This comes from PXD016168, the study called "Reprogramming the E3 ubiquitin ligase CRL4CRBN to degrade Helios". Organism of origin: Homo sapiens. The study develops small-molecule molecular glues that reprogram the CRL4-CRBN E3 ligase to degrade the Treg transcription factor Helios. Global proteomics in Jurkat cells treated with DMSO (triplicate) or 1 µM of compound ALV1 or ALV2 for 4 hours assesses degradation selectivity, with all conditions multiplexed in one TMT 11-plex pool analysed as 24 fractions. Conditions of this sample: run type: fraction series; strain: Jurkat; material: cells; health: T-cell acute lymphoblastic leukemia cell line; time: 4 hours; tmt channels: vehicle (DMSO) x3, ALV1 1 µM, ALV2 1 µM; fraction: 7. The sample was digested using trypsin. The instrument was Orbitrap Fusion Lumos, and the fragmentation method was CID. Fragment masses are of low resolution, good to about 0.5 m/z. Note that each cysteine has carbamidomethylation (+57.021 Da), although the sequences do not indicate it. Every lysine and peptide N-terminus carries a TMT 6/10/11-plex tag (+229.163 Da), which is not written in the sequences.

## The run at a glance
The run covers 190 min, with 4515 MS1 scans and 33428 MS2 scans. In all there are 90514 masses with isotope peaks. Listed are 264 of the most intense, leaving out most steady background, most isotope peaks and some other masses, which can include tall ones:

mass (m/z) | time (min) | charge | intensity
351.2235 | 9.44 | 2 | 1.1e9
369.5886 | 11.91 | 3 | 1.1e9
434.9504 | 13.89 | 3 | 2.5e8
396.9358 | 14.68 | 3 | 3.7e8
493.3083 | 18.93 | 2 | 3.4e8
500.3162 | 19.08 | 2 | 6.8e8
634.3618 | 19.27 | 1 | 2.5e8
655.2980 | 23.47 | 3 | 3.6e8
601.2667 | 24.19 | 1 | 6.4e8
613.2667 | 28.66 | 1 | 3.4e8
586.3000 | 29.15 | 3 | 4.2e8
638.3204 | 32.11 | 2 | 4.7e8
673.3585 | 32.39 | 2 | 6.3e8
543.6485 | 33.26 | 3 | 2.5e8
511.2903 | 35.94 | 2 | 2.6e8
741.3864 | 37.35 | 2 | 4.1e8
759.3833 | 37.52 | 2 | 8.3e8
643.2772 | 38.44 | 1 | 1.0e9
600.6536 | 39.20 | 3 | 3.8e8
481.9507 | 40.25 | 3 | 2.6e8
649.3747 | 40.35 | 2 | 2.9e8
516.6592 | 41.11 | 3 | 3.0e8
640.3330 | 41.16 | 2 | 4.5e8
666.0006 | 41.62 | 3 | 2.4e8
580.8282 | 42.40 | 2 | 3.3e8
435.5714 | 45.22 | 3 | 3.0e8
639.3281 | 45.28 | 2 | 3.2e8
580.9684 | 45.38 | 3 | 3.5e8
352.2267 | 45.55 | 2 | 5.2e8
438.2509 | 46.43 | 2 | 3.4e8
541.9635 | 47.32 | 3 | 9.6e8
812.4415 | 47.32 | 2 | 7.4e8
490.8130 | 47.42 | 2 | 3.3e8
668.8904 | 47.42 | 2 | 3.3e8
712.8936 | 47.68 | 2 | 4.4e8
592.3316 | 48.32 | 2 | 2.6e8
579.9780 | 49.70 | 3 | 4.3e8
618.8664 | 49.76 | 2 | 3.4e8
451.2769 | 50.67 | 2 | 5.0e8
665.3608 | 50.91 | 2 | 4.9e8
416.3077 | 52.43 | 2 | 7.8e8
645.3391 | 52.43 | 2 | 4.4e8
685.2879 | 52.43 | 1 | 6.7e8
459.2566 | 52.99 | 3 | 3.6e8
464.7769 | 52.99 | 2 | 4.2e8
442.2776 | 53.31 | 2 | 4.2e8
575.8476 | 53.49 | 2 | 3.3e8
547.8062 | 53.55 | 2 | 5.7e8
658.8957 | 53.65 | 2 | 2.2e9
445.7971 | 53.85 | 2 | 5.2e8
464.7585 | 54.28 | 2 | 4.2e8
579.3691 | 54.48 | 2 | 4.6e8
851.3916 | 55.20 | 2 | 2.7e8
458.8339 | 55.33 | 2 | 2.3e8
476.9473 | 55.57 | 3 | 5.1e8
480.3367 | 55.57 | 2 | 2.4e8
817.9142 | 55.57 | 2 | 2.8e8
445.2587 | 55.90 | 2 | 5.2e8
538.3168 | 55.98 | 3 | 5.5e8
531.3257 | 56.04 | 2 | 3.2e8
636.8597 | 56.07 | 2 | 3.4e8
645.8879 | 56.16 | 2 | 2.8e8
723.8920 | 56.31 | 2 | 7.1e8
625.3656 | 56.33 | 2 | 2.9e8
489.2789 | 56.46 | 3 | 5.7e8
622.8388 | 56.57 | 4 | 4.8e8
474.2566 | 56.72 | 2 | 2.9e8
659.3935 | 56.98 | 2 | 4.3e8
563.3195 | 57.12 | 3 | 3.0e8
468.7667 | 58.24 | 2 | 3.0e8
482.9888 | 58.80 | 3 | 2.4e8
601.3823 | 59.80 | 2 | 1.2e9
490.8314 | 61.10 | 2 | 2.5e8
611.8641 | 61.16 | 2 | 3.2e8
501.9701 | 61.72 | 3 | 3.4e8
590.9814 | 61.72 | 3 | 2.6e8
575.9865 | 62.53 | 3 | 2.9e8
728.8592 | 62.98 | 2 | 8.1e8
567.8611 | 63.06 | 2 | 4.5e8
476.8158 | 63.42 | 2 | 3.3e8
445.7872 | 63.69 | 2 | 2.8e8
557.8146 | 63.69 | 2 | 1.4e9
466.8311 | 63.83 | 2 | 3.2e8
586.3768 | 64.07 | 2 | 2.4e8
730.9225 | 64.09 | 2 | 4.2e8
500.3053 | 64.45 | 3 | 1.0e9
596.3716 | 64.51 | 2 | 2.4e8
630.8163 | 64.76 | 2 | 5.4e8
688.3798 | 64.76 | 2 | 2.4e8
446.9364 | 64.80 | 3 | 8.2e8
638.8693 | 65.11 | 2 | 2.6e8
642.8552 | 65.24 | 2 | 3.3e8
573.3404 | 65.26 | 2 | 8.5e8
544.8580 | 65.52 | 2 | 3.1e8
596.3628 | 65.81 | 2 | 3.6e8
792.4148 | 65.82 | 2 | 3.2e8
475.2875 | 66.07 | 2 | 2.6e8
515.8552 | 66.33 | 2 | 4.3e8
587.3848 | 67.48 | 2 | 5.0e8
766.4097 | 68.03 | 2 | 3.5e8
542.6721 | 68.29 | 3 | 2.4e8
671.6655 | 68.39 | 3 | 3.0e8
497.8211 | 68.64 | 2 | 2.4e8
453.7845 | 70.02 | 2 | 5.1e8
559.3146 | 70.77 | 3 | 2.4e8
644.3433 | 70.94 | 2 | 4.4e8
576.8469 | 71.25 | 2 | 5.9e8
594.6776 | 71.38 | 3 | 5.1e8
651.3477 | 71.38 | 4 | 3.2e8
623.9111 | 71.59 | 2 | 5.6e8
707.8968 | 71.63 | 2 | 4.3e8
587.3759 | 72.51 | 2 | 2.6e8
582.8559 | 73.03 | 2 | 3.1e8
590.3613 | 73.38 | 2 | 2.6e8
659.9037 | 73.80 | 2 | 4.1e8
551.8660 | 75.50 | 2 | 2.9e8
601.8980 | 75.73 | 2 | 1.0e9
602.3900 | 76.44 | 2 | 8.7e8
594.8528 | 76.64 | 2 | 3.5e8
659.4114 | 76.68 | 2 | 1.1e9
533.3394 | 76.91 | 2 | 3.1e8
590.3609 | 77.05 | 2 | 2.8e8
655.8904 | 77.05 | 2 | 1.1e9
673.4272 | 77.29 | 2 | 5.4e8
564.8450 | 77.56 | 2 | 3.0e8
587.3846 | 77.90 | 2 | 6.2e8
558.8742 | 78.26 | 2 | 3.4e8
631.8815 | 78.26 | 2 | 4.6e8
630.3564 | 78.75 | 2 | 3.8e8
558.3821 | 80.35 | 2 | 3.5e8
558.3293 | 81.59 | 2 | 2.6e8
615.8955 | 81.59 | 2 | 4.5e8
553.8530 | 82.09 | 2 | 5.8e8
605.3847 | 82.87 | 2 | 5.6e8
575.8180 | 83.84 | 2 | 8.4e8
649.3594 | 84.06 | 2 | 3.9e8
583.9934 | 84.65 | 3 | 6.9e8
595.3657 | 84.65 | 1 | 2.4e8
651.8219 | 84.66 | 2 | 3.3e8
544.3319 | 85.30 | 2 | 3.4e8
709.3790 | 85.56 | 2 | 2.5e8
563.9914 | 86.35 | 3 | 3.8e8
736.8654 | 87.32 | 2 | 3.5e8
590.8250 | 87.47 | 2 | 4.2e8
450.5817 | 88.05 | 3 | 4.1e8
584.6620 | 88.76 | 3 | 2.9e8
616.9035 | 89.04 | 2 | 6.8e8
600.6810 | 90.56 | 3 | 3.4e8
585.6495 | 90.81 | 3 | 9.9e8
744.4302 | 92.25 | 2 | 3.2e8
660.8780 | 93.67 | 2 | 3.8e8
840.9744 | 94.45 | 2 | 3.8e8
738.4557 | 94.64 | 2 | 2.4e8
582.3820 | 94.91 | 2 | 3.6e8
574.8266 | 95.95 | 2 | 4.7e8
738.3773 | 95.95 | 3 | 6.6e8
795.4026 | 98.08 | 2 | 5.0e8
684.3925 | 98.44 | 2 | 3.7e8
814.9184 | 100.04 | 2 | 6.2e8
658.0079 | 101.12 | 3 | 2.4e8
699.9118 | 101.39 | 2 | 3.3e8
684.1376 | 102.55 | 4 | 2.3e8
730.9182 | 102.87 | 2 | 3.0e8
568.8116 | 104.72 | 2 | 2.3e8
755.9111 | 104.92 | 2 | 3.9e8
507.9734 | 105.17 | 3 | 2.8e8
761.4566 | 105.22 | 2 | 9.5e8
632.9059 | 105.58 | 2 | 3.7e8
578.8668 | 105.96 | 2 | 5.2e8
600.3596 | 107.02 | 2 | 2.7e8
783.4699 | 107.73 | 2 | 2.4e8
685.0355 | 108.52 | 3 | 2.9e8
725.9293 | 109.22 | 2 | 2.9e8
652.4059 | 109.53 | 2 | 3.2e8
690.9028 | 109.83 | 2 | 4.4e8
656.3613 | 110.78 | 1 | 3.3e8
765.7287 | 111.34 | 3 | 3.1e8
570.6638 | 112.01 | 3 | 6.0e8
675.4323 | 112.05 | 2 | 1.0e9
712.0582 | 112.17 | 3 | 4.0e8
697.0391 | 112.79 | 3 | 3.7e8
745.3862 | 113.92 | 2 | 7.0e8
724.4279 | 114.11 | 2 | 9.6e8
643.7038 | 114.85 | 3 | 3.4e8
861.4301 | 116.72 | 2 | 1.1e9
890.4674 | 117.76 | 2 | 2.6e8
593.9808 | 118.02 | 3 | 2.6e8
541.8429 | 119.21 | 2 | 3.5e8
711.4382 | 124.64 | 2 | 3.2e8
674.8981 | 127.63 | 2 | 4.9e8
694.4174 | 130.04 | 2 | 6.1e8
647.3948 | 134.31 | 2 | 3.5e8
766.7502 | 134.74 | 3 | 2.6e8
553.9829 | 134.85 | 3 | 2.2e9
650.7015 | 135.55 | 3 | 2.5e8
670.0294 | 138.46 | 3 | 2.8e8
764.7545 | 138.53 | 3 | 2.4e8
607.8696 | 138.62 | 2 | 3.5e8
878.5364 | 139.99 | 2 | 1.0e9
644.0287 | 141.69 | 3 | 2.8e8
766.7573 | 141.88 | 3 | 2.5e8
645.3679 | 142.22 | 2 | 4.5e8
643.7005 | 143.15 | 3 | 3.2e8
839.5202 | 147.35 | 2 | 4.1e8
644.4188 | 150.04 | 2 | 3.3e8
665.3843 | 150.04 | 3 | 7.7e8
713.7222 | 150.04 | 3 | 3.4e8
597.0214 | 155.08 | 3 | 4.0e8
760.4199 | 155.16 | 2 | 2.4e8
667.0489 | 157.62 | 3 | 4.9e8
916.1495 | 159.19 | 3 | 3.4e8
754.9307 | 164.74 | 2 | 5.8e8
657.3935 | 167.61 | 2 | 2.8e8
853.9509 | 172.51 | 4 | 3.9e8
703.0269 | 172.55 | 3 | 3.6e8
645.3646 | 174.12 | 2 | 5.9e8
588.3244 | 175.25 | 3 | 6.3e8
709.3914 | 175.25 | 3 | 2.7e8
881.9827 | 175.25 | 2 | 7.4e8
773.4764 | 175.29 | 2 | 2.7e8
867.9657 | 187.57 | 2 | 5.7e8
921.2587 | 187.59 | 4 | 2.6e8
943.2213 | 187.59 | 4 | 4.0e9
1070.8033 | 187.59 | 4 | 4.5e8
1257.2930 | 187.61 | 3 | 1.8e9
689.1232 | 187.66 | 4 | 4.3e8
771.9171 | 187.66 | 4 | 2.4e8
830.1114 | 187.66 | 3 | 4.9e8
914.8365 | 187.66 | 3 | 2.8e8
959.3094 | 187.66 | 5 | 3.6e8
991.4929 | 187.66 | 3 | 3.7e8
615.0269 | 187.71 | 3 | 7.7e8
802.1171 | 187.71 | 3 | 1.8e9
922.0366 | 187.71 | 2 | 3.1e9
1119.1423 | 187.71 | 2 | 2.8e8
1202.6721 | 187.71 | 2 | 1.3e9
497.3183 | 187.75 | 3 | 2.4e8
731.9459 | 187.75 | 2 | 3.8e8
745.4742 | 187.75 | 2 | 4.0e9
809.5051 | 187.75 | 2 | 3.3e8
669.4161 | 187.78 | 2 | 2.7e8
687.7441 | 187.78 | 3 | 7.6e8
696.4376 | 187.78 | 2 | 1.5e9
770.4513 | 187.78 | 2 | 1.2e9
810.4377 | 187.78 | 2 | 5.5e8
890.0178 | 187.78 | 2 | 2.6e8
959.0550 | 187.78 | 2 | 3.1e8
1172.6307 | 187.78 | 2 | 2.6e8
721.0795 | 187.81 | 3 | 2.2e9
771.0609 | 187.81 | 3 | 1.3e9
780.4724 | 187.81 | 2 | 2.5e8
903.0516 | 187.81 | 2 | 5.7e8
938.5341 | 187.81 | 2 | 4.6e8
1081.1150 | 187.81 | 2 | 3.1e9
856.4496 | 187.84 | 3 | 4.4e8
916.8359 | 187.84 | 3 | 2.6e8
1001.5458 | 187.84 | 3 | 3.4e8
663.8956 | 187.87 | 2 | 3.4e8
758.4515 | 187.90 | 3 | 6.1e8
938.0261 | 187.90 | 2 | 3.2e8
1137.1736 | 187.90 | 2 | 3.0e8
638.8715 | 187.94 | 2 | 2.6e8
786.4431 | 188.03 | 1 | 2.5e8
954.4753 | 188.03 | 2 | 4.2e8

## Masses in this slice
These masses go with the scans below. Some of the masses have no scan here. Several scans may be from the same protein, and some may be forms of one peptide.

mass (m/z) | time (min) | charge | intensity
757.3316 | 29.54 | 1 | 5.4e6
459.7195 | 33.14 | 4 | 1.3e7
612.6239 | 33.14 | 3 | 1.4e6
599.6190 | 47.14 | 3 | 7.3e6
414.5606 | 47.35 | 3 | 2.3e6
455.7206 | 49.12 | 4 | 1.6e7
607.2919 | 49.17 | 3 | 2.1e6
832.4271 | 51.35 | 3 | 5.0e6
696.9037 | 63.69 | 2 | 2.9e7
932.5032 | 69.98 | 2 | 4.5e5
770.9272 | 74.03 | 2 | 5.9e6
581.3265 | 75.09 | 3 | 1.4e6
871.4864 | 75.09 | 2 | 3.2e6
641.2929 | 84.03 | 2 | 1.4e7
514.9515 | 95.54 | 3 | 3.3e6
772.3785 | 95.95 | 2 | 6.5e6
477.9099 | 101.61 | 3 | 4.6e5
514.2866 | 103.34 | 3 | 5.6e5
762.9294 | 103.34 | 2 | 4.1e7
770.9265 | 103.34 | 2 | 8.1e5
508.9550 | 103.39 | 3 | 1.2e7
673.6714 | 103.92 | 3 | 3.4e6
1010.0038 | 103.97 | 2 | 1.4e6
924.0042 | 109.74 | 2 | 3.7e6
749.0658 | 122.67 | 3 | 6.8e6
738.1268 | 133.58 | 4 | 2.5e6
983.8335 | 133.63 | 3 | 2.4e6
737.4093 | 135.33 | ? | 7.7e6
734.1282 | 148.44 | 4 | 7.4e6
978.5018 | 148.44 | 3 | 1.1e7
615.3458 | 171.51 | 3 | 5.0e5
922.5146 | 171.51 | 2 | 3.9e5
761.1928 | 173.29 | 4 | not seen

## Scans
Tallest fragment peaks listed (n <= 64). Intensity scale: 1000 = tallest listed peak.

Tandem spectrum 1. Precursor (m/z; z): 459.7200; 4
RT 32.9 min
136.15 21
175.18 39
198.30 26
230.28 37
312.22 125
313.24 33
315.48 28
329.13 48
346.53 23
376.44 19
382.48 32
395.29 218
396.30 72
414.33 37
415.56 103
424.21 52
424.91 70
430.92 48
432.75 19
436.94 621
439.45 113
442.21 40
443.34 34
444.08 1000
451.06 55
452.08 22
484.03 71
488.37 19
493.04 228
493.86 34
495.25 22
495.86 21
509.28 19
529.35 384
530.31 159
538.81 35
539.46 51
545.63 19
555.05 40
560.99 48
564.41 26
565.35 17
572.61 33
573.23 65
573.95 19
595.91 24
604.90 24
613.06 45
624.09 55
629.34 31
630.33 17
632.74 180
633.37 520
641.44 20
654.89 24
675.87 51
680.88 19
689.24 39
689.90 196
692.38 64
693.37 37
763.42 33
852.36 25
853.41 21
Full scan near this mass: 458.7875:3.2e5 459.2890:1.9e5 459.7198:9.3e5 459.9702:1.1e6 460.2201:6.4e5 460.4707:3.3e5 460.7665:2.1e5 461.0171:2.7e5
Interpreted peaks:
ion	m/z
y1 +R	175.18
y2 +H	312.22
y5 +GIM(ox)	629.34
y7++ +SM	424.21
y8++ +H	493.04
y10+++ +YC	436.94
b2 +AL	414.33
b3 +D	529.35
b4 +Y	692.38
b5 +C	852.36
b6++ +H	495.25
b7++ +S	538.81
b9++ +MG	632.74
y7-H2O++ or y7-NH3++	415.56
imm Y	136.15
b3 13C	530.31
b4 13C	693.37
Sequences that fit:
* ALDYCHSMGIM(ox)HR (0.95)
Source protein: Casein kinase II subunit alpha (CSNK2A1, P68400) (or a close relative)

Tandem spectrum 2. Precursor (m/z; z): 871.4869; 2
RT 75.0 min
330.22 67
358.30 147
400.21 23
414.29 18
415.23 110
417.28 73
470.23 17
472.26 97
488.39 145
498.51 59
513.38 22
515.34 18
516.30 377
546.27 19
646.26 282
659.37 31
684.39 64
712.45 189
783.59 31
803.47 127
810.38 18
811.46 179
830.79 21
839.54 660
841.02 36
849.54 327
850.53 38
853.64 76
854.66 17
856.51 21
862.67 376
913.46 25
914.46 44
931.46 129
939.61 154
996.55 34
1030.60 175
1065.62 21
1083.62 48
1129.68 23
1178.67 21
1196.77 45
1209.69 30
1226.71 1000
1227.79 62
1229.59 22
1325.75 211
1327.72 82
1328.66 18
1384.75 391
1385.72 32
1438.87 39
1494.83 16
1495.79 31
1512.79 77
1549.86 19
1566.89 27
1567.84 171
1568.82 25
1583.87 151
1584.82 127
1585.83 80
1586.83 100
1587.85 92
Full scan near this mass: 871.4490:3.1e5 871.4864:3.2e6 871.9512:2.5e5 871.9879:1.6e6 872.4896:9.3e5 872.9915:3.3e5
Interpreted peaks:
ion	m/z
y3 +LER	417.28
y4 +E	546.27
y5 +L	659.37
y7 +GS	803.47
y8 +Q	931.46
y9 +V	1030.60
y10 +V	1129.68
y11 +P	1226.71
y12 +T	1327.72
y13 +G	1384.75
b1 +Q	358.30
b2 +G	415.23
b3 +T	516.30
b5 +PV	712.45
b6 +V	811.46
b7 +Q	939.61
b8 +G	996.55
b9 +S	1083.62
b10 +L	1196.77
b11 +E	1325.75
b12 +L	1438.87
b13 +E	1567.84
y3-NH3	400.21
y8-H2O	913.46
y8-NH3	914.46
y11-NH3	1209.69
b9-H2O	1065.62
b10-H2O	1178.67
b13-H2O	1549.86
a1	330.22
a3	488.39
a5	684.39
a6	783.59
precursor-H2O++	862.67
y11 13C	1227.79
y12 13C	1328.66
y13 13C	1385.72
b13 13C	1568.82
Sequences that fit:
* QGTPVVQGSLELER (0.99)
Source protein: Transcription termination factor 4, mitochondrial (MTERF4, Q7Z6M4)

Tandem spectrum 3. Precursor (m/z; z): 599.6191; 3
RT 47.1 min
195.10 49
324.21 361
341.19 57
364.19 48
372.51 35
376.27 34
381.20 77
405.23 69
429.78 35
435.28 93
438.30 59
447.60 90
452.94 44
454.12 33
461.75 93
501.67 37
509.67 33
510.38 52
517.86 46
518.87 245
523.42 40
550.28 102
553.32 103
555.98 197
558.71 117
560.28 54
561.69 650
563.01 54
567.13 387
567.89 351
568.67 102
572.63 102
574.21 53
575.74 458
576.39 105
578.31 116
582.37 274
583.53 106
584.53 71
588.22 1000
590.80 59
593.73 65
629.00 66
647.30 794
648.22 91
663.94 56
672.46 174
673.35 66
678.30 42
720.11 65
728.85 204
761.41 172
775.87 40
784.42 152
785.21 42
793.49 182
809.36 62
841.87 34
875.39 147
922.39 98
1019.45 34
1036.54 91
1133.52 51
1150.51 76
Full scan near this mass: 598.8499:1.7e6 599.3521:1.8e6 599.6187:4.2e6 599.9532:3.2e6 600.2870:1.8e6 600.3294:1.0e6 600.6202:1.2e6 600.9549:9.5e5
Interpreted peaks: no ion series assigned
Sequences that fit: no confident match

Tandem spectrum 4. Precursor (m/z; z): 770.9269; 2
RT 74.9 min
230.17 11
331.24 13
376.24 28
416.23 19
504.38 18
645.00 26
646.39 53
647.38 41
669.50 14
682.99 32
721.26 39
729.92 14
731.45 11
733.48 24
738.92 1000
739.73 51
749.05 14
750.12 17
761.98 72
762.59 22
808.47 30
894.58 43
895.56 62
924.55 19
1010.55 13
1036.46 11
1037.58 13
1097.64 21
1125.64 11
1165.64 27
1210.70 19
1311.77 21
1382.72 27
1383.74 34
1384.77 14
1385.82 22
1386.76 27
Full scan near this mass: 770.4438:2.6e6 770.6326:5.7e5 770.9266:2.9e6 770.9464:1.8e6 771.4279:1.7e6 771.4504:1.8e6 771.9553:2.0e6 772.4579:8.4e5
Interpreted peaks:
ion	m/z
y1 +K	376.24
y4 +PM(ox)L	733.48
b2 +GE	416.23
b5 +FSA	721.26
b6 +S	808.47
b9 +PM(ox)L	1165.64
precursor-H2O++	761.98
Sequences that fit:
* GEFSASPM(ox)LK (0.80)
* TSTTLSSEEK (0.10)
Source protein: Serine/arginine repetitive matrix protein 2 (SRRM2, Q9UQ35), if the peptide is right

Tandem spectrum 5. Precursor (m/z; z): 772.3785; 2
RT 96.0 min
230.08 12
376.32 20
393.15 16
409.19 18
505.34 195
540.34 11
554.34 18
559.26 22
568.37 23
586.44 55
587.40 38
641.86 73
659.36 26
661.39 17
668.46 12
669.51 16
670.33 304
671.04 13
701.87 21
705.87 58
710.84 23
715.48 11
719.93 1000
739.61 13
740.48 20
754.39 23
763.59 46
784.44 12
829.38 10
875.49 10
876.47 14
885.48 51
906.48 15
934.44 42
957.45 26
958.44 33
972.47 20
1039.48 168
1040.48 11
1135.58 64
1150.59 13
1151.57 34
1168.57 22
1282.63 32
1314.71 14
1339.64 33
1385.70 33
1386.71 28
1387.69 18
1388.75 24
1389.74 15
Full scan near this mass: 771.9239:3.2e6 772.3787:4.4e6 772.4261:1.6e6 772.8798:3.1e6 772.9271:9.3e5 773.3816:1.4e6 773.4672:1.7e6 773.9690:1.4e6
Interpreted peaks:
ion	m/z
y4	409.19
y6 +SY	659.36
y10	1039.48
b3 +SST	505.34
b7	885.48
b8 +S	972.47
b9 +Y	1135.58
b10 +F	1282.63
b11 +G	1339.64
precursor-H2O++	763.59
y10 13C	1040.48
Sequences that fit:
* SSTPPGESYFGVS (0.99)
Source protein: Serine/arginine repetitive matrix protein 2 (SRRM2, Q9UQ35)

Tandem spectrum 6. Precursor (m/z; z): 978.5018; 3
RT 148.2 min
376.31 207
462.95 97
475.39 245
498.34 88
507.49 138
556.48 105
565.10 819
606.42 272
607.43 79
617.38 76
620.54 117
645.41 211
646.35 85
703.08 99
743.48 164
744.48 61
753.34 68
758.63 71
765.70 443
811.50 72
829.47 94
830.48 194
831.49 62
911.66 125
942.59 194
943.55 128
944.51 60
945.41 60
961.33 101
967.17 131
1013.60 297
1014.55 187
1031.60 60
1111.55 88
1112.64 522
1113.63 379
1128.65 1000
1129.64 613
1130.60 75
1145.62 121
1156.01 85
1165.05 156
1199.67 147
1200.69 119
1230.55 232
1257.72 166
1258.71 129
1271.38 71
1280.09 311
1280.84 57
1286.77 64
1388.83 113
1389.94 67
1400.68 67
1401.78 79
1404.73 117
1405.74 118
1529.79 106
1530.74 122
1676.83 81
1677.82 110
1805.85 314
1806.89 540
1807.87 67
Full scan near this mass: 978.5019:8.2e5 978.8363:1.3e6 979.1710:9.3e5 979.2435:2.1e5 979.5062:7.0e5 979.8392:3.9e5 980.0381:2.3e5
Interpreted peaks:
ion	m/z
y1 +K	376.31
y2 +V	475.39
y3 +M	606.42
y4 +H	743.48
y5 +S	830.48
y7 +SN	1031.60
y8 +P	1128.65
y8++	565.10
y9 +E	1257.72
y10 +F	1404.73
y14++	911.66
y15++ +V	961.33
b3 +PGN	498.34
b4 +F	645.41
b6 +PS	829.47
b7 +L	942.59
b8 +A	1013.60
b9 +V	1112.64
b10 +S	1199.67
b11 +S	1286.77
b12 +N	1400.68
b13 +E	1529.79
b13++	765.70
b14 +F	1676.83
b15 +E	1805.85
b20++	1165.05
b21++ +M	1230.55
b22++ +V	1280.09
y8-NH3	1111.55
y11-H2O++	758.63
b6-H2O	811.50
a4	617.38
b8++ or y7-H2O++	507.49
y3 13C	607.43
b4 13C	646.35
y4 13C	744.48
y5 13C	831.49
b7 13C	943.55
b9 13C	1113.63
y8 13C	1129.64
b10 13C	1200.69
y9 13C	1258.71
y10 13C	1405.74
b13 13C	1530.74
Sequences that fit:
* PGNFPSLAVSSNEFEPSNSHMVK (0.99)
Source protein: Polycomb protein SUZ12 (SUZ12, Q15022)

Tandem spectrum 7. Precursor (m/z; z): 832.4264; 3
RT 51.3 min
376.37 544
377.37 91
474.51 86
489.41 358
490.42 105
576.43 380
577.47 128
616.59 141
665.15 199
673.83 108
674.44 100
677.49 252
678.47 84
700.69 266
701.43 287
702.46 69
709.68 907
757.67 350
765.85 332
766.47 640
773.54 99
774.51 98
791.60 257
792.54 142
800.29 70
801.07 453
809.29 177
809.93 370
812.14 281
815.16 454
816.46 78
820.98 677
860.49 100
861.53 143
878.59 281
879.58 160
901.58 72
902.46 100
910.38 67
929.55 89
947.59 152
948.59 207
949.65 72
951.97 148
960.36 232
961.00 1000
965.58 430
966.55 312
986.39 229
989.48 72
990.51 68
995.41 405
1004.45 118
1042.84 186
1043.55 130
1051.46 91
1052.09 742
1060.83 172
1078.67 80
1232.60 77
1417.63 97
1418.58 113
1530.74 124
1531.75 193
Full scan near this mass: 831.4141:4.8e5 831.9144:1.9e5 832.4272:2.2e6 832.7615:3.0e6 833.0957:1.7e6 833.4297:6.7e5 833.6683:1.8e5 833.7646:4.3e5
Interpreted peaks:
ion	m/z
y1 +K	376.37
y2 +L	489.41
y3 +S	576.43
y4 +T	677.49
y5 +N	791.60
y6 +S	878.59
y7 +S	965.58
y8 +L	1078.67
b5	701.43
b7 +NS	902.46
b8 +S	989.48
b10++ +NQ	616.59
b11++ +D	673.83
b12 +A	1417.63
b12++	709.68
b13 +L	1530.74
b13++	765.85
b14++ +S	809.29
b16++ +SN	910.38
b17++ +T	960.36
b18++ +S	1004.45
b19++ +L	1060.83
y5-H2O	773.54
y6-H2O	860.49
y6-NH3	861.53
y7-H2O	947.59
y7-NH3	948.59
b14-H2O++	800.29
y1 13C	377.37
y2 13C	490.42
y3 13C	577.47
y4 13C	678.47
b5 13C	702.46
y5 13C	792.54
y6 13C	879.58
y7-NH3 13C	949.65
y7 13C	966.55
Sequences that fit:
* PSDTANSSNQDALSSNTSLK (0.99)
Source protein: ER membrane protein complex subunit 5 (MMGT1, Q8N4V1)

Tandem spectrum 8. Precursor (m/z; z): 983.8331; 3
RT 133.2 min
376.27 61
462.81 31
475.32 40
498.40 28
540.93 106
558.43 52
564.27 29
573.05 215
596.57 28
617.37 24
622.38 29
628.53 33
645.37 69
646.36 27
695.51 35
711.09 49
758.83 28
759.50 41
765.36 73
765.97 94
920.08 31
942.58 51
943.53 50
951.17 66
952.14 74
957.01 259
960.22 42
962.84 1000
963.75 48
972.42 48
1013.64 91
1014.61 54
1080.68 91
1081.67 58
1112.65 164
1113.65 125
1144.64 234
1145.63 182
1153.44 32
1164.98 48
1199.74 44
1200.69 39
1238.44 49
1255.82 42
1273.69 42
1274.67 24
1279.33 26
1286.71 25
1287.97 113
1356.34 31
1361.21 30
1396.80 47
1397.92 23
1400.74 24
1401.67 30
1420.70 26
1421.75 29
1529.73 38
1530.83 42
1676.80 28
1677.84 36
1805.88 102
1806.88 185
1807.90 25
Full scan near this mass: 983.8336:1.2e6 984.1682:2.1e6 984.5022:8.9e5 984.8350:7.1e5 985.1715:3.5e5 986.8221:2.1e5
Relative to scan 6, this peptide measures about 15.99 Da heavier. Shared peaks include that scan's b11, b12, b13, b13++, b14, b15, y1 and y2. Moved by the same mass, divided by the ion's charge: that scan's b22++ to 1287.97, y3 to 622.38, y4 to 759.50, y8 to 1144.64, y8++ to 573.05.
Interpreted peaks:
ion	m/z
y1 +K	376.27
y2 +V	475.32
y3 +M(ox)	622.38
y4 +H	759.50
y8	1144.64
y8++	573.05
y9 +E	1273.69
y10 +F	1420.70
b3 +PGN	498.40
b4 +F	645.37
b7 +PSL	942.58
b8 +A	1013.64
b9 +V	1112.65
b10 +S	1199.74
b11 +S	1286.71
b12 +N	1400.74
b13 +E	1529.73
b13++	765.36
b14 +F	1676.80
b15 +E	1805.88
b16++ +P	952.14
b22++	1287.97
a4	617.37
b4 13C	646.36
b8 13C	1014.61
b9 13C	1113.65
y8 13C	1145.63
b10 13C	1200.69
b13 13C	1530.83
Sequences that fit:
* PGNFPSLAVSSNEFEPSNSHM(ox)VK (0.99)
Source protein: Polycomb protein SUZ12 (SUZ12, Q15022)

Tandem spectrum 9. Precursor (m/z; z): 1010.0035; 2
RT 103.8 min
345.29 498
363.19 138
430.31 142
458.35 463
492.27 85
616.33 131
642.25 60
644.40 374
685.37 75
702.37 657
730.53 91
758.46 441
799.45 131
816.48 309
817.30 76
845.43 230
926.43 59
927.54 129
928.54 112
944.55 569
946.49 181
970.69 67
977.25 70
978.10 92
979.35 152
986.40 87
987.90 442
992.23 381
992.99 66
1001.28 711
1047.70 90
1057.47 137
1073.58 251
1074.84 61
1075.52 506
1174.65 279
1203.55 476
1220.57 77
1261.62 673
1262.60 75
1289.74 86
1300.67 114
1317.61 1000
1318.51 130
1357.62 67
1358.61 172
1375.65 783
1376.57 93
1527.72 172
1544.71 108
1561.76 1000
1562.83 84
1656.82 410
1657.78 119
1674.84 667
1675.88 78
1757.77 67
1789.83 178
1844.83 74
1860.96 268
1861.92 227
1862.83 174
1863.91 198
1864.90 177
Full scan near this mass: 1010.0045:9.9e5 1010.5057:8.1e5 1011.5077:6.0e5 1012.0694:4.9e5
Interpreted peaks:
ion	m/z
y3 +TSR	363.19
y4 +E	492.27
y6 +PL	702.37
y7 +N	816.48
y8 +Q	944.55
y9 +E	1073.58
y10 +T	1174.65
y11 +S	1261.62
y12 +N	1375.65
y13 +W	1561.76
y14 +I	1674.84
b1 +D	345.29
b2 +I	458.35
b3 +W	644.40
b4 +N	758.46
b5 +S	845.43
b6 +T	946.49
b7 +E	1075.52
b8 +Q	1203.55
b9 +N	1317.61
b11 +PL	1527.72
b12 +E	1656.82
b13 +T	1757.77
b14 +S	1844.83
y6-NH3	685.37
y7-NH3	799.45
y8-H2O	926.43
y8-NH3	927.54
y12-H2O	1357.62
y12-NH3	1358.61
y13-NH3	1544.71
b7-H2O	1057.47
b9-NH3	1300.67
a2	430.31
a3	616.33
a4	730.53
precursor-H2O++	1001.28
y7 13C	817.30
y11 13C	1262.60
b9 13C	1318.51
y12 13C	1376.57
y13 13C	1562.83
y14 13C	1675.88
Sequences that fit:
* DIWNSTEQNPLETSR (0.99)
Source protein: Zinc finger protein 106 (ZNF106, Q9H2Y7)

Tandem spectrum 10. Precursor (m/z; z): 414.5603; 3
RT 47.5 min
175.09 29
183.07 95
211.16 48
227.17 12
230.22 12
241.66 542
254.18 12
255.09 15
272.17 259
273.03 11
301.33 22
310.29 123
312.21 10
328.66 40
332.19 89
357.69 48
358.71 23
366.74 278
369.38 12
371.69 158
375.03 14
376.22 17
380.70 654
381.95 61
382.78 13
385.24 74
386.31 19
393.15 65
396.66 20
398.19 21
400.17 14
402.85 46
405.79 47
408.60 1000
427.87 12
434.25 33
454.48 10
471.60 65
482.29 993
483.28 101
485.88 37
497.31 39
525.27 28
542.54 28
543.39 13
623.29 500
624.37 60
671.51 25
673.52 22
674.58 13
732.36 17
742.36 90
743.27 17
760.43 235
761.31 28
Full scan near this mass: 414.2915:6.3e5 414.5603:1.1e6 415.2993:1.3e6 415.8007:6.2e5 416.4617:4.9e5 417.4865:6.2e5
Interpreted peaks: no ion series assigned
Sequences that fit: no confident match

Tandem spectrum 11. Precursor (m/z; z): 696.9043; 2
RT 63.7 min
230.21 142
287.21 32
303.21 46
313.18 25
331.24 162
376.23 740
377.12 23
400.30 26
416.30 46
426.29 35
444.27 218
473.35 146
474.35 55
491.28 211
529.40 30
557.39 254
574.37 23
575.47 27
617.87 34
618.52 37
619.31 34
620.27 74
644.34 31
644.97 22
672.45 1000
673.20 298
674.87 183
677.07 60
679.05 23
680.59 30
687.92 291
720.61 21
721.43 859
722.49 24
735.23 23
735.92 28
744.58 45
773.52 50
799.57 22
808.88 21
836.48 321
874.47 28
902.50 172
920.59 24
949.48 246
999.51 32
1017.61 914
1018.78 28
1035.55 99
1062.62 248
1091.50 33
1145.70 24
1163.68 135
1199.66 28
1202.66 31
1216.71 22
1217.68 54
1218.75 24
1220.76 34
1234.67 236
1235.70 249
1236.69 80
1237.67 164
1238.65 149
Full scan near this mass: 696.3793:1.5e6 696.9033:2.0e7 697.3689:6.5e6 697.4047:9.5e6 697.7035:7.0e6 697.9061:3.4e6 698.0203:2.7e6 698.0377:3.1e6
Interpreted peaks:
ion	m/z
y1 +K	376.23
y2 +D	491.28
y3 +E	620.27
y4 +T	721.43
y5 +D	836.48
y6 +L	949.48
y7 +L	1062.62
b1 +T	331.24
b2 +L	444.27
b3 +L	557.39
b4 +D	672.45
b5 +T	773.52
b6 +E	902.50
b7 +D	1017.61
y2-H2O	473.35
b2-H2O	426.29
b7-H2O	999.51
a1	303.21
a2	416.30
a3	529.40
a6	874.47
precursor-H2O++	687.92
y1 13C	377.12
y4 13C	722.49
b7 13C	1018.78
Sequences that fit:
* TLLDTEDK (0.99)
Source protein: CAP-Gly domain-containing linker protein 1 (CLIP1, P30622)

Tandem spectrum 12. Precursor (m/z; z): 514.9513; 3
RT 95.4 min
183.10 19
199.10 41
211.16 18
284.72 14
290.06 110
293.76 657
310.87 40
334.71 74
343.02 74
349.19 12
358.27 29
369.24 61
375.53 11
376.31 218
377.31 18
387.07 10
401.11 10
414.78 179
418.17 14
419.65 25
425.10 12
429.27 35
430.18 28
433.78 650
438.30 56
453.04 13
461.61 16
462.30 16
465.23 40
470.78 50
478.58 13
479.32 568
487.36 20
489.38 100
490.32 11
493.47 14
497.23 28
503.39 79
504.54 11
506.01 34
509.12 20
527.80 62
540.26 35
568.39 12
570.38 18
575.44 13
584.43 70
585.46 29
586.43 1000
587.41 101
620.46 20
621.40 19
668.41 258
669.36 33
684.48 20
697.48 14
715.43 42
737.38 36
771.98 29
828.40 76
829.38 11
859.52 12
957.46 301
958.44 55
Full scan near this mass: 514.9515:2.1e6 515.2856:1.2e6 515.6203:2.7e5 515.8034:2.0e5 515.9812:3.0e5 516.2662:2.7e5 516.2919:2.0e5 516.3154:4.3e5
Interpreted peaks:
ion	m/z
y1 +K	376.31
y2 +L	489.38
y3 +P	586.43
y3++	293.76
y4 +E	715.43
y5++ +C	438.30
b2 +YF	540.26
b3 +Q	668.41
b4 +C	828.40
b4++	414.78
b5 +E	957.46
b5++	479.32
b6++ +P	527.80
b7++ +L	584.43
y5-H2O++	429.27
y1 13C	377.31
y2 13C	490.32
y3 13C	587.41
b3 13C	669.36
b4 13C	829.38
b5 13C	958.44
Sequences that fit:
* YFQCEPLK (0.99)
Source protein: CAP-Gly domain-containing linker protein 1 (CLIP1, P30622)

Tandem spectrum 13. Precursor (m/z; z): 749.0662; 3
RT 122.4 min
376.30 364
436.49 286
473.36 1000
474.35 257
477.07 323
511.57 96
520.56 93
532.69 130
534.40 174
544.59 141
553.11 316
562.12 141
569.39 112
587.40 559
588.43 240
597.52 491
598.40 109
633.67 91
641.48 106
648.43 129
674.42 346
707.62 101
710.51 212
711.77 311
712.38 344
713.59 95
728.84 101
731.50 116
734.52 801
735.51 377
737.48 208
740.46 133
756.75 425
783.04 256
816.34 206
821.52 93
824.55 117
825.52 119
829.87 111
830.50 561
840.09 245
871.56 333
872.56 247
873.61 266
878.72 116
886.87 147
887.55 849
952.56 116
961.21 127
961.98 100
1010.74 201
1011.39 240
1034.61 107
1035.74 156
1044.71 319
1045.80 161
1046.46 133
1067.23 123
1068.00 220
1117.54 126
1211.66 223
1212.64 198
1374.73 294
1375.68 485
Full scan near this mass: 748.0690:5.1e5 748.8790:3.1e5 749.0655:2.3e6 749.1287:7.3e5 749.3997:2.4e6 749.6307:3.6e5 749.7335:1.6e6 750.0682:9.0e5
Interpreted peaks:
ion	m/z
y1 +K	376.30
y2 +P	473.36
y3 +N	587.40
y4 +F	734.52
y5 +H	871.56
y5++	436.49
y6 +Y	1034.61
y7++ +A	553.11
y10++ +QST	711.77
b4	710.51
b5 +N	824.55
b6 +Q	952.56
b7++ +S	520.56
b9 +TA	1211.66
b10 +Y	1374.73
b11++ +H	756.75
b12++ +F	829.87
b13++ +N	886.87
a3 or y3-H2O	569.39
b9-H2O++ or b3	597.52
y2 13C	474.35
y3 13C	588.43
y4 13C	735.51
b9 13C	1212.64
Sequences that fit:
* GFYLNQSTAYHFNPK (0.99)
Source protein: Clustered mitochondria protein homolog (CLUH, O75153)

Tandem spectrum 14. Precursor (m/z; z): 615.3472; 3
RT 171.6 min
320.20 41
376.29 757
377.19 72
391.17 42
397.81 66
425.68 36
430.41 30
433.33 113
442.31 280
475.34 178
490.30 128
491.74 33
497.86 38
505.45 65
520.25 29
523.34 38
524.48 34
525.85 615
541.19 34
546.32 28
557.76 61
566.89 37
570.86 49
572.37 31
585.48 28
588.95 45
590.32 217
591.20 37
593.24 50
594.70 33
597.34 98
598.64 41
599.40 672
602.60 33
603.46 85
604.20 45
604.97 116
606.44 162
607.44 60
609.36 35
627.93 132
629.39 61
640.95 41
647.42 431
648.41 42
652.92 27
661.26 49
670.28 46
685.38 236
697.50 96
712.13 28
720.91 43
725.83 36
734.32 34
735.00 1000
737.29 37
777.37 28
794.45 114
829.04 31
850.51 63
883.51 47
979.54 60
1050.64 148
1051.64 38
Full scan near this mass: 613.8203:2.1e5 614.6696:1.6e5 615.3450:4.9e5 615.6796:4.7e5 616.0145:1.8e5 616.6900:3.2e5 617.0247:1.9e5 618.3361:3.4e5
Interpreted peaks:
ion	m/z
y1 +K	376.29
y2 +V	475.34
y3 +D	590.32
y4 +G	647.42
y5 +F	794.45
y6++ +A	433.33
y7++ +E	497.86
b2 +SI	430.41
b6	850.51
b7 +E	979.54
b7++	490.30
b8 +A	1050.64
b8++	525.85
b9++ +F	599.40
b10++ +G	627.93
b11++ +D	685.38
b12++ +V	735.00
y3-H2O	572.37
y4-H2O	629.39
y1 13C	377.19
y3 13C	591.20
y4 13C	648.41
b8 13C	1051.64
Sequences that fit:
* SIYSGLEAFGDVK (0.99)
Source protein: Hydroxymethylglutaryl-CoA synthase, cytoplasmic (HMGCS1, Q01581)

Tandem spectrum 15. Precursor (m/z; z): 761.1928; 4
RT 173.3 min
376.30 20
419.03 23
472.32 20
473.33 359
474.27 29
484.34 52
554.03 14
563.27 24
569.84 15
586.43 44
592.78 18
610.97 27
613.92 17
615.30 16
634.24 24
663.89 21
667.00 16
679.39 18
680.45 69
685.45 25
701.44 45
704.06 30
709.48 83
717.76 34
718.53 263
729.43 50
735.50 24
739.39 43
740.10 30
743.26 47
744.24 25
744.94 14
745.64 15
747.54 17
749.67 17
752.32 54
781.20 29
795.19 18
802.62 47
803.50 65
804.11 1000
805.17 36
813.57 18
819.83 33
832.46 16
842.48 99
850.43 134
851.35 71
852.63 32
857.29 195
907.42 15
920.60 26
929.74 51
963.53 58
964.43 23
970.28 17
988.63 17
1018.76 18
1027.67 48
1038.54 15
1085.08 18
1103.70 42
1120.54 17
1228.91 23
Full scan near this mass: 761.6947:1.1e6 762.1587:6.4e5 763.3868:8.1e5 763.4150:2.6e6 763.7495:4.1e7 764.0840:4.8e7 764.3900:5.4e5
Interpreted peaks:
ion	m/z
y2 +PK	473.33
y3 +L	586.43
y4 +D	701.44
y5 +T	802.62
y12++	718.53
b8++	610.97
b10++ +GE	704.06
b12++ +AE	804.11
b13++ +P	852.63
b15++ +PG	929.74
b17++ +PV	1027.67
y12-H2O++	709.48
y2 13C	474.27
Sequences that fit:
* KPPLAAALGEAEPPGPVDATDLPK (0.99)
Source protein: Cyclin-K (CCNK, O75909)

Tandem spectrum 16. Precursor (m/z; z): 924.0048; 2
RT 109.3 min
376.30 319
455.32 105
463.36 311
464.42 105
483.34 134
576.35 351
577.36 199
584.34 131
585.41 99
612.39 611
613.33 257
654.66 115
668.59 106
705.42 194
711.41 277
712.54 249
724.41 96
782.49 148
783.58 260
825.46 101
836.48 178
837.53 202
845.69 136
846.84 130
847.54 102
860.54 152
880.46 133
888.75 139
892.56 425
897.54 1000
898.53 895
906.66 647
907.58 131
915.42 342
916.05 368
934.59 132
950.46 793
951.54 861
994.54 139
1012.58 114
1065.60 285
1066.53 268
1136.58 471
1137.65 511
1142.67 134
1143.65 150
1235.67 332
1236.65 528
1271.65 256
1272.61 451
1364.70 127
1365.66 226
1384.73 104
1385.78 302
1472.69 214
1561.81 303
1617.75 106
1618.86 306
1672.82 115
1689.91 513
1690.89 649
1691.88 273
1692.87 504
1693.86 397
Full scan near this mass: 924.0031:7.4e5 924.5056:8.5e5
Interpreted peaks:
ion	m/z
y1 +K	376.30
y2 +S	463.36
y3 +L	576.35
y4 +E	705.42
y5 +M	836.48
y6 +N	950.46
y7 +D	1065.60
y8 +A	1136.58
y9 +V	1235.67
y10 +E	1364.70
b3 +GPV	483.34
b4 +E	612.39
b5 +V	711.41
b6 +A	782.49
b7 +D	897.54
b9 +NM	1142.67
b10 +E	1271.65
b11 +L	1384.73
b8-NH3	994.54
a3	455.32
a4	584.34
precursor-H2O++	915.42
y2 13C	464.42
b4 13C	613.33
Sequences that fit:
* GPVEVADNMELSK (0.99)
Source protein: Outer kinetochore KNL1 complex subunit KNL1 (KNL1, Q8NG31)

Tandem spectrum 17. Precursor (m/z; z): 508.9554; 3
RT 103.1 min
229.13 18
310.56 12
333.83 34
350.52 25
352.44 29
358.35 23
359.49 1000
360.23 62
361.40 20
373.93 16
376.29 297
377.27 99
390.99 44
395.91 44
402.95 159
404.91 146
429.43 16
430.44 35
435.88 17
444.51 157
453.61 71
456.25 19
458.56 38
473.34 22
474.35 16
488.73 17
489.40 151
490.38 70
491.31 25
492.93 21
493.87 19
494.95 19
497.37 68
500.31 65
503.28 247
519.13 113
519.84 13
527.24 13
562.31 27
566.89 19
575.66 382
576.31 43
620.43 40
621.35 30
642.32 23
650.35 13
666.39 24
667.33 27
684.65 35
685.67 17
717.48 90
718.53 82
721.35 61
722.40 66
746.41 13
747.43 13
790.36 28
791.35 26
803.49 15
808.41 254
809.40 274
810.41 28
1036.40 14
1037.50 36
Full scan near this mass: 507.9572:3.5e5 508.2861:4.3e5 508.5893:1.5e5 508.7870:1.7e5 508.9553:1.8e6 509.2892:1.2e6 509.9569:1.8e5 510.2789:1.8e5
Interpreted peaks:
ion	m/z
y1 +K	376.29
y2 +L	489.40
y3 +M	620.43
y4 +P	717.48
y4++	359.49
y5++ +S	402.95
b5	721.35
b6 +S	808.41
b6++	404.91
b8++ +PM	519.13
b9++ +L	575.66
y1-H2O	358.35
b7-H2O++	444.51
precursor-H2O+++	503.28
y1 13C	377.27
Sequences that fit:
* GEFSASPMLK (0.99)
Source protein: Serine/arginine repetitive matrix protein 2 (SRRM2, Q9UQ35)

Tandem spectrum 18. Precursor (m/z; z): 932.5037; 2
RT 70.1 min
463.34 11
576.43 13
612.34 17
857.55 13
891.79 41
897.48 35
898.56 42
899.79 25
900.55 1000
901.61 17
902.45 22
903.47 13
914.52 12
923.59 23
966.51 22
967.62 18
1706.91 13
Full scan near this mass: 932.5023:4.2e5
Interpreted peaks:
ion	m/z
y2 +SK	463.34
y3 +L	576.43
y6 +NM(ox)E	966.51
b4	612.34
b7 +VAD	897.48
Sequences that fit:
* GPVEVADNM(ox)ELSK with an M+1 precursor (0.90)
Source protein: Outer kinetochore KNL1 complex subunit KNL1 (KNL1, Q8NG31)

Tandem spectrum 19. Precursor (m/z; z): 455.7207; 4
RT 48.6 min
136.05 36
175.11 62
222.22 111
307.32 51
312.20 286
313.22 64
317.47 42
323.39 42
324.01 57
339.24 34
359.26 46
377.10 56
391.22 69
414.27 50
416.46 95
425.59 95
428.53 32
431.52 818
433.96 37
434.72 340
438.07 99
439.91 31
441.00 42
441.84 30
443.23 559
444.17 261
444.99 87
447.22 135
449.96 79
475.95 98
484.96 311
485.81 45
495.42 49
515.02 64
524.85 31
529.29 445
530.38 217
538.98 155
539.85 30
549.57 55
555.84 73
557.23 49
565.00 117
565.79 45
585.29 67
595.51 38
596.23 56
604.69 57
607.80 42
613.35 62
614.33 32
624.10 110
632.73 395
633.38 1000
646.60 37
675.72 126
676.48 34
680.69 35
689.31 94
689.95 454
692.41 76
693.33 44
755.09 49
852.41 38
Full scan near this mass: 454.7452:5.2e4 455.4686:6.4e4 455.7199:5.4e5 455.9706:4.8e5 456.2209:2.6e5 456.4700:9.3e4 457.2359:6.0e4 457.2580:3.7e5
Relative to scan 1, the neutral mass is about 16.00 Da lighter. The peaks in common include that scan's b3, b4, b5, b6++, b7++, b9++, y1 and y2. Moved by the same mass, divided by the ion's charge: scan 1's y5 to 613.35, y7++ to 416.46, y8++ to 484.96, y10+++ to 431.52.
Interpreted peaks:
ion	m/z
y1 +R	175.11
y2 +H	312.20
y3 +M	443.23
y3++	222.22
y5 +GI	613.35
y7++ +SM	416.46
y8++ +H	484.96
y9++ +C	565.00
y10+++ +Y	431.52
b2 +AL	414.27
b3 +D	529.29
b4 +Y	692.41
b5 +C	852.41
b6++ +H	495.42
b7++ +S	538.98
b9++ +MG	632.73
b10++ +I	689.31
b11++ +M	755.09
y8-H2O++	475.95
b9-H2O++	624.10
imm Y	136.05
y5 13C	614.33
b4 13C	693.33
Sequences that fit:
* ALDYCHSMGIMHR (0.99)
Source protein: Casein kinase II subunit alpha (CSNK2A1, P68400) (or a close relative)

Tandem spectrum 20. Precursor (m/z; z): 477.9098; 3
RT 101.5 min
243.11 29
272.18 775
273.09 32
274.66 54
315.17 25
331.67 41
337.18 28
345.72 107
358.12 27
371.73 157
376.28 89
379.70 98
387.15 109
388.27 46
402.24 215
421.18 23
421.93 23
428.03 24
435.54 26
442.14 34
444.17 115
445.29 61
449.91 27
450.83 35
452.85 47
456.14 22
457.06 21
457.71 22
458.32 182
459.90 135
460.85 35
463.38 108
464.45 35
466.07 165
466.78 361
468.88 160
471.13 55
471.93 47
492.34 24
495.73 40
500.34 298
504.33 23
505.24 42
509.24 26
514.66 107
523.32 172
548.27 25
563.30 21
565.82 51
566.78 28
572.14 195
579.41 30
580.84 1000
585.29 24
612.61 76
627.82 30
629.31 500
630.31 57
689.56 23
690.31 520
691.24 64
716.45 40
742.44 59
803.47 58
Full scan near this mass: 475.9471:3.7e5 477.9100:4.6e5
Interpreted peaks: no ion series assigned
Sequences that fit: unidentified

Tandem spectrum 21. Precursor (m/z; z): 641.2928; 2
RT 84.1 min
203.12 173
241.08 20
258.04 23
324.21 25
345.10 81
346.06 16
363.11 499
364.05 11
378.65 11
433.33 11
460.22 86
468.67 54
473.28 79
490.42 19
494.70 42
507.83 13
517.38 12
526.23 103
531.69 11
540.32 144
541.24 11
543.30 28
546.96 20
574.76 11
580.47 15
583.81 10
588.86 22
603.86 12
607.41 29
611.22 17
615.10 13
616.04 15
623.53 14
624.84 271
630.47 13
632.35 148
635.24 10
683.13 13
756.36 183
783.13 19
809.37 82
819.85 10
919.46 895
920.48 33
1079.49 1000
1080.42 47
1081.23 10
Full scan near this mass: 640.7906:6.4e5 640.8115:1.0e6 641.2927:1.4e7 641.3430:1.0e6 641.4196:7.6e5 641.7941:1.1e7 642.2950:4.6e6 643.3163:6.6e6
Interpreted peaks:
ion	m/z
y2 +PS	203.12
y3 +C	363.11
y4 +Y	526.23
y6 +PW	809.37
b2 +EN	473.28
b4 +PW	756.36
b5 +Y	919.46
b6 +C	1079.49
y3-H2O	345.10
precursor-H2O++	632.35
y3 13C	364.05
b5 13C	920.48
b6 13C	1080.42
Sequences that fit:
* ENPWYCPS (0.99)
Source protein: Ubiquitin carboxyl-terminal hydrolase 11 (USP11, P51784)

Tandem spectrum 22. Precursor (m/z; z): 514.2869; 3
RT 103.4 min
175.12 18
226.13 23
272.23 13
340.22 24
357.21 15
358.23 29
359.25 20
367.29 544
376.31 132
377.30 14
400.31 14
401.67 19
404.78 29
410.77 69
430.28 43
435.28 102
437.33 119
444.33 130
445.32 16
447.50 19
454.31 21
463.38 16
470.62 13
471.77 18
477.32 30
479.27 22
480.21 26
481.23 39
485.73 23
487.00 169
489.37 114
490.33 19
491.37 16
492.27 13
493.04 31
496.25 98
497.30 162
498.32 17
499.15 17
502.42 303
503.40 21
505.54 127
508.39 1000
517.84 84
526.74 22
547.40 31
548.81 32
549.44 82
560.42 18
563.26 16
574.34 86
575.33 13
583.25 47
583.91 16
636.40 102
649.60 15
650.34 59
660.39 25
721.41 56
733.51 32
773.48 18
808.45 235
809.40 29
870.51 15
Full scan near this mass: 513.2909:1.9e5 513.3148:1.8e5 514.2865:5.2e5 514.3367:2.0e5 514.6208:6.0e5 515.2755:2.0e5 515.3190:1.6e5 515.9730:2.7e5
Compared with scan 17, this peptide measures about 15.99 Da heavier. The peaks in common include scan 17's b5, b6, b6++, y1 and y2. Shifted by that mass, divided by the ion's charge: that scan's b8++ to 526.74, b9++ to 583.25, y3 to 636.40, y4 to 733.51, y4++ to 367.29.
Interpreted peaks:
ion	m/z
y1 +K	376.31
y2 +L	489.37
y3 +M(ox)	636.40
y4 +P	733.51
y4++	367.29
y5++ +S	410.77
b4	650.34
b5 +A	721.41
b6 +S	808.45
b6++	404.78
b8++ +PM(ox)	526.74
b9++ +L	583.25
y6-H2O++	437.33
b7-H2O++	444.33
b8-H2O++	517.84
b9-H2O++	574.34
precursor-H2O+++	508.39
y1 13C	377.30
y2 13C	490.33
b6 13C	809.40
Sequences that fit:
* GEFSASPM(ox)LK (0.99)
Source protein: Serine/arginine repetitive matrix protein 2 (SRRM2, Q9UQ35)

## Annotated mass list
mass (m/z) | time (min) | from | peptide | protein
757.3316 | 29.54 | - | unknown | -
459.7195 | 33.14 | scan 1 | ALDYCHSMGIM(ox)HR | CSNK2A1 (or a close relative)
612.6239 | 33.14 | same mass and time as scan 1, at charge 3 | ALDYCHSMGIM(ox)HR | CSNK2A1 (or a close relative)
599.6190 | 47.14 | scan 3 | unknown | -
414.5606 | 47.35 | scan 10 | unknown | -
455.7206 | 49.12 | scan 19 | ALDYCHSMGIMHR | CSNK2A1 (or a close relative)
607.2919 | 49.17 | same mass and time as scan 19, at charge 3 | ALDYCHSMGIMHR | CSNK2A1 (or a close relative)
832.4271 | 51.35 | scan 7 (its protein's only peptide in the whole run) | PSDTANSSNQDALSSNTSLK | MMGT1 (rests on one peptide)
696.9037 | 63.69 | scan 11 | TLLDTEDK | CLIP1
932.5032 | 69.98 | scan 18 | GPVEVADNM(ox)ELSK with an M+1 precursor | KNL1
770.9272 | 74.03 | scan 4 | GEFSASPM(ox)LK (uncertain) | SRRM2, if the peptide is right
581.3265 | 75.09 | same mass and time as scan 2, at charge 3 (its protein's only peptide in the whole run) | QGTPVVQGSLELER | MTERF4 (rests on one peptide)
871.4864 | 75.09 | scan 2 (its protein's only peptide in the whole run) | QGTPVVQGSLELER | MTERF4 (rests on one peptide)
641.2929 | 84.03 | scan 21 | ENPWYCPS | USP11
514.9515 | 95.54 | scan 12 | YFQCEPLK | CLIP1
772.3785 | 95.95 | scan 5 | SSTPPGESYFGVS | SRRM2
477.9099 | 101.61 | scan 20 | unknown | -
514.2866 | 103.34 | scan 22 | GEFSASPM(ox)LK | SRRM2
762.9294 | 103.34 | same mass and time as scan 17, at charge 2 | GEFSASPMLK | SRRM2
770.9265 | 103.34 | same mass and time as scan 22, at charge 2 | GEFSASPM(ox)LK | SRRM2
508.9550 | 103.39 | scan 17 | GEFSASPMLK | SRRM2
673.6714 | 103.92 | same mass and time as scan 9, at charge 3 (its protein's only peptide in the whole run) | DIWNSTEQNPLETSR | ZNF106 (rests on one peptide)
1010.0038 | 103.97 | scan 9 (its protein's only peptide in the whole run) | DIWNSTEQNPLETSR | ZNF106 (rests on one peptide)
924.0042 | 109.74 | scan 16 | GPVEVADNMELSK | KNL1
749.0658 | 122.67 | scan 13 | GFYLNQSTAYHFNPK | CLUH
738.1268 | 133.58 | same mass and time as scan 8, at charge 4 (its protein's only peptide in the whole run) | PGNFPSLAVSSNEFEPSNSHM(ox)VK | SUZ12 (rests on one peptide)
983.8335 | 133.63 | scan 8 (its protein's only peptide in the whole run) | PGNFPSLAVSSNEFEPSNSHM(ox)VK | SUZ12 (rests on one peptide)
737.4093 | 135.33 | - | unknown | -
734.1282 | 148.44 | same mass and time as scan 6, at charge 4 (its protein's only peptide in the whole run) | PGNFPSLAVSSNEFEPSNSHMVK | SUZ12 (rests on one peptide)
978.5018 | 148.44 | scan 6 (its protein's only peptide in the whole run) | PGNFPSLAVSSNEFEPSNSHMVK | SUZ12 (rests on one peptide)
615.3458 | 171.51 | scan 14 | SIYSGLEAFGDVK | HMGCS1
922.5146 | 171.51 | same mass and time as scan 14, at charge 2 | SIYSGLEAFGDVK | HMGCS1
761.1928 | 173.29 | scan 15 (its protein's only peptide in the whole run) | KPPLAAALGEAEPPGPVDATDLPK | CCNK (rests on one peptide)

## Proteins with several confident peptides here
- Scans 5, 17 and 22: 2 peptides of Serine/arginine repetitive matrix protein 2 (SRRM2, Q9UQ35). These scans cover residues 1041-1053 and 1119-1128 of its 2752 residues. Scan 4 may belong here too.
- Scans 11 and 12: 2 peptides of CAP-Gly domain-containing linker protein 1 (CLIP1, P30622). These scans cover residues 108-115 and 1050-1057 of its 1438 residues.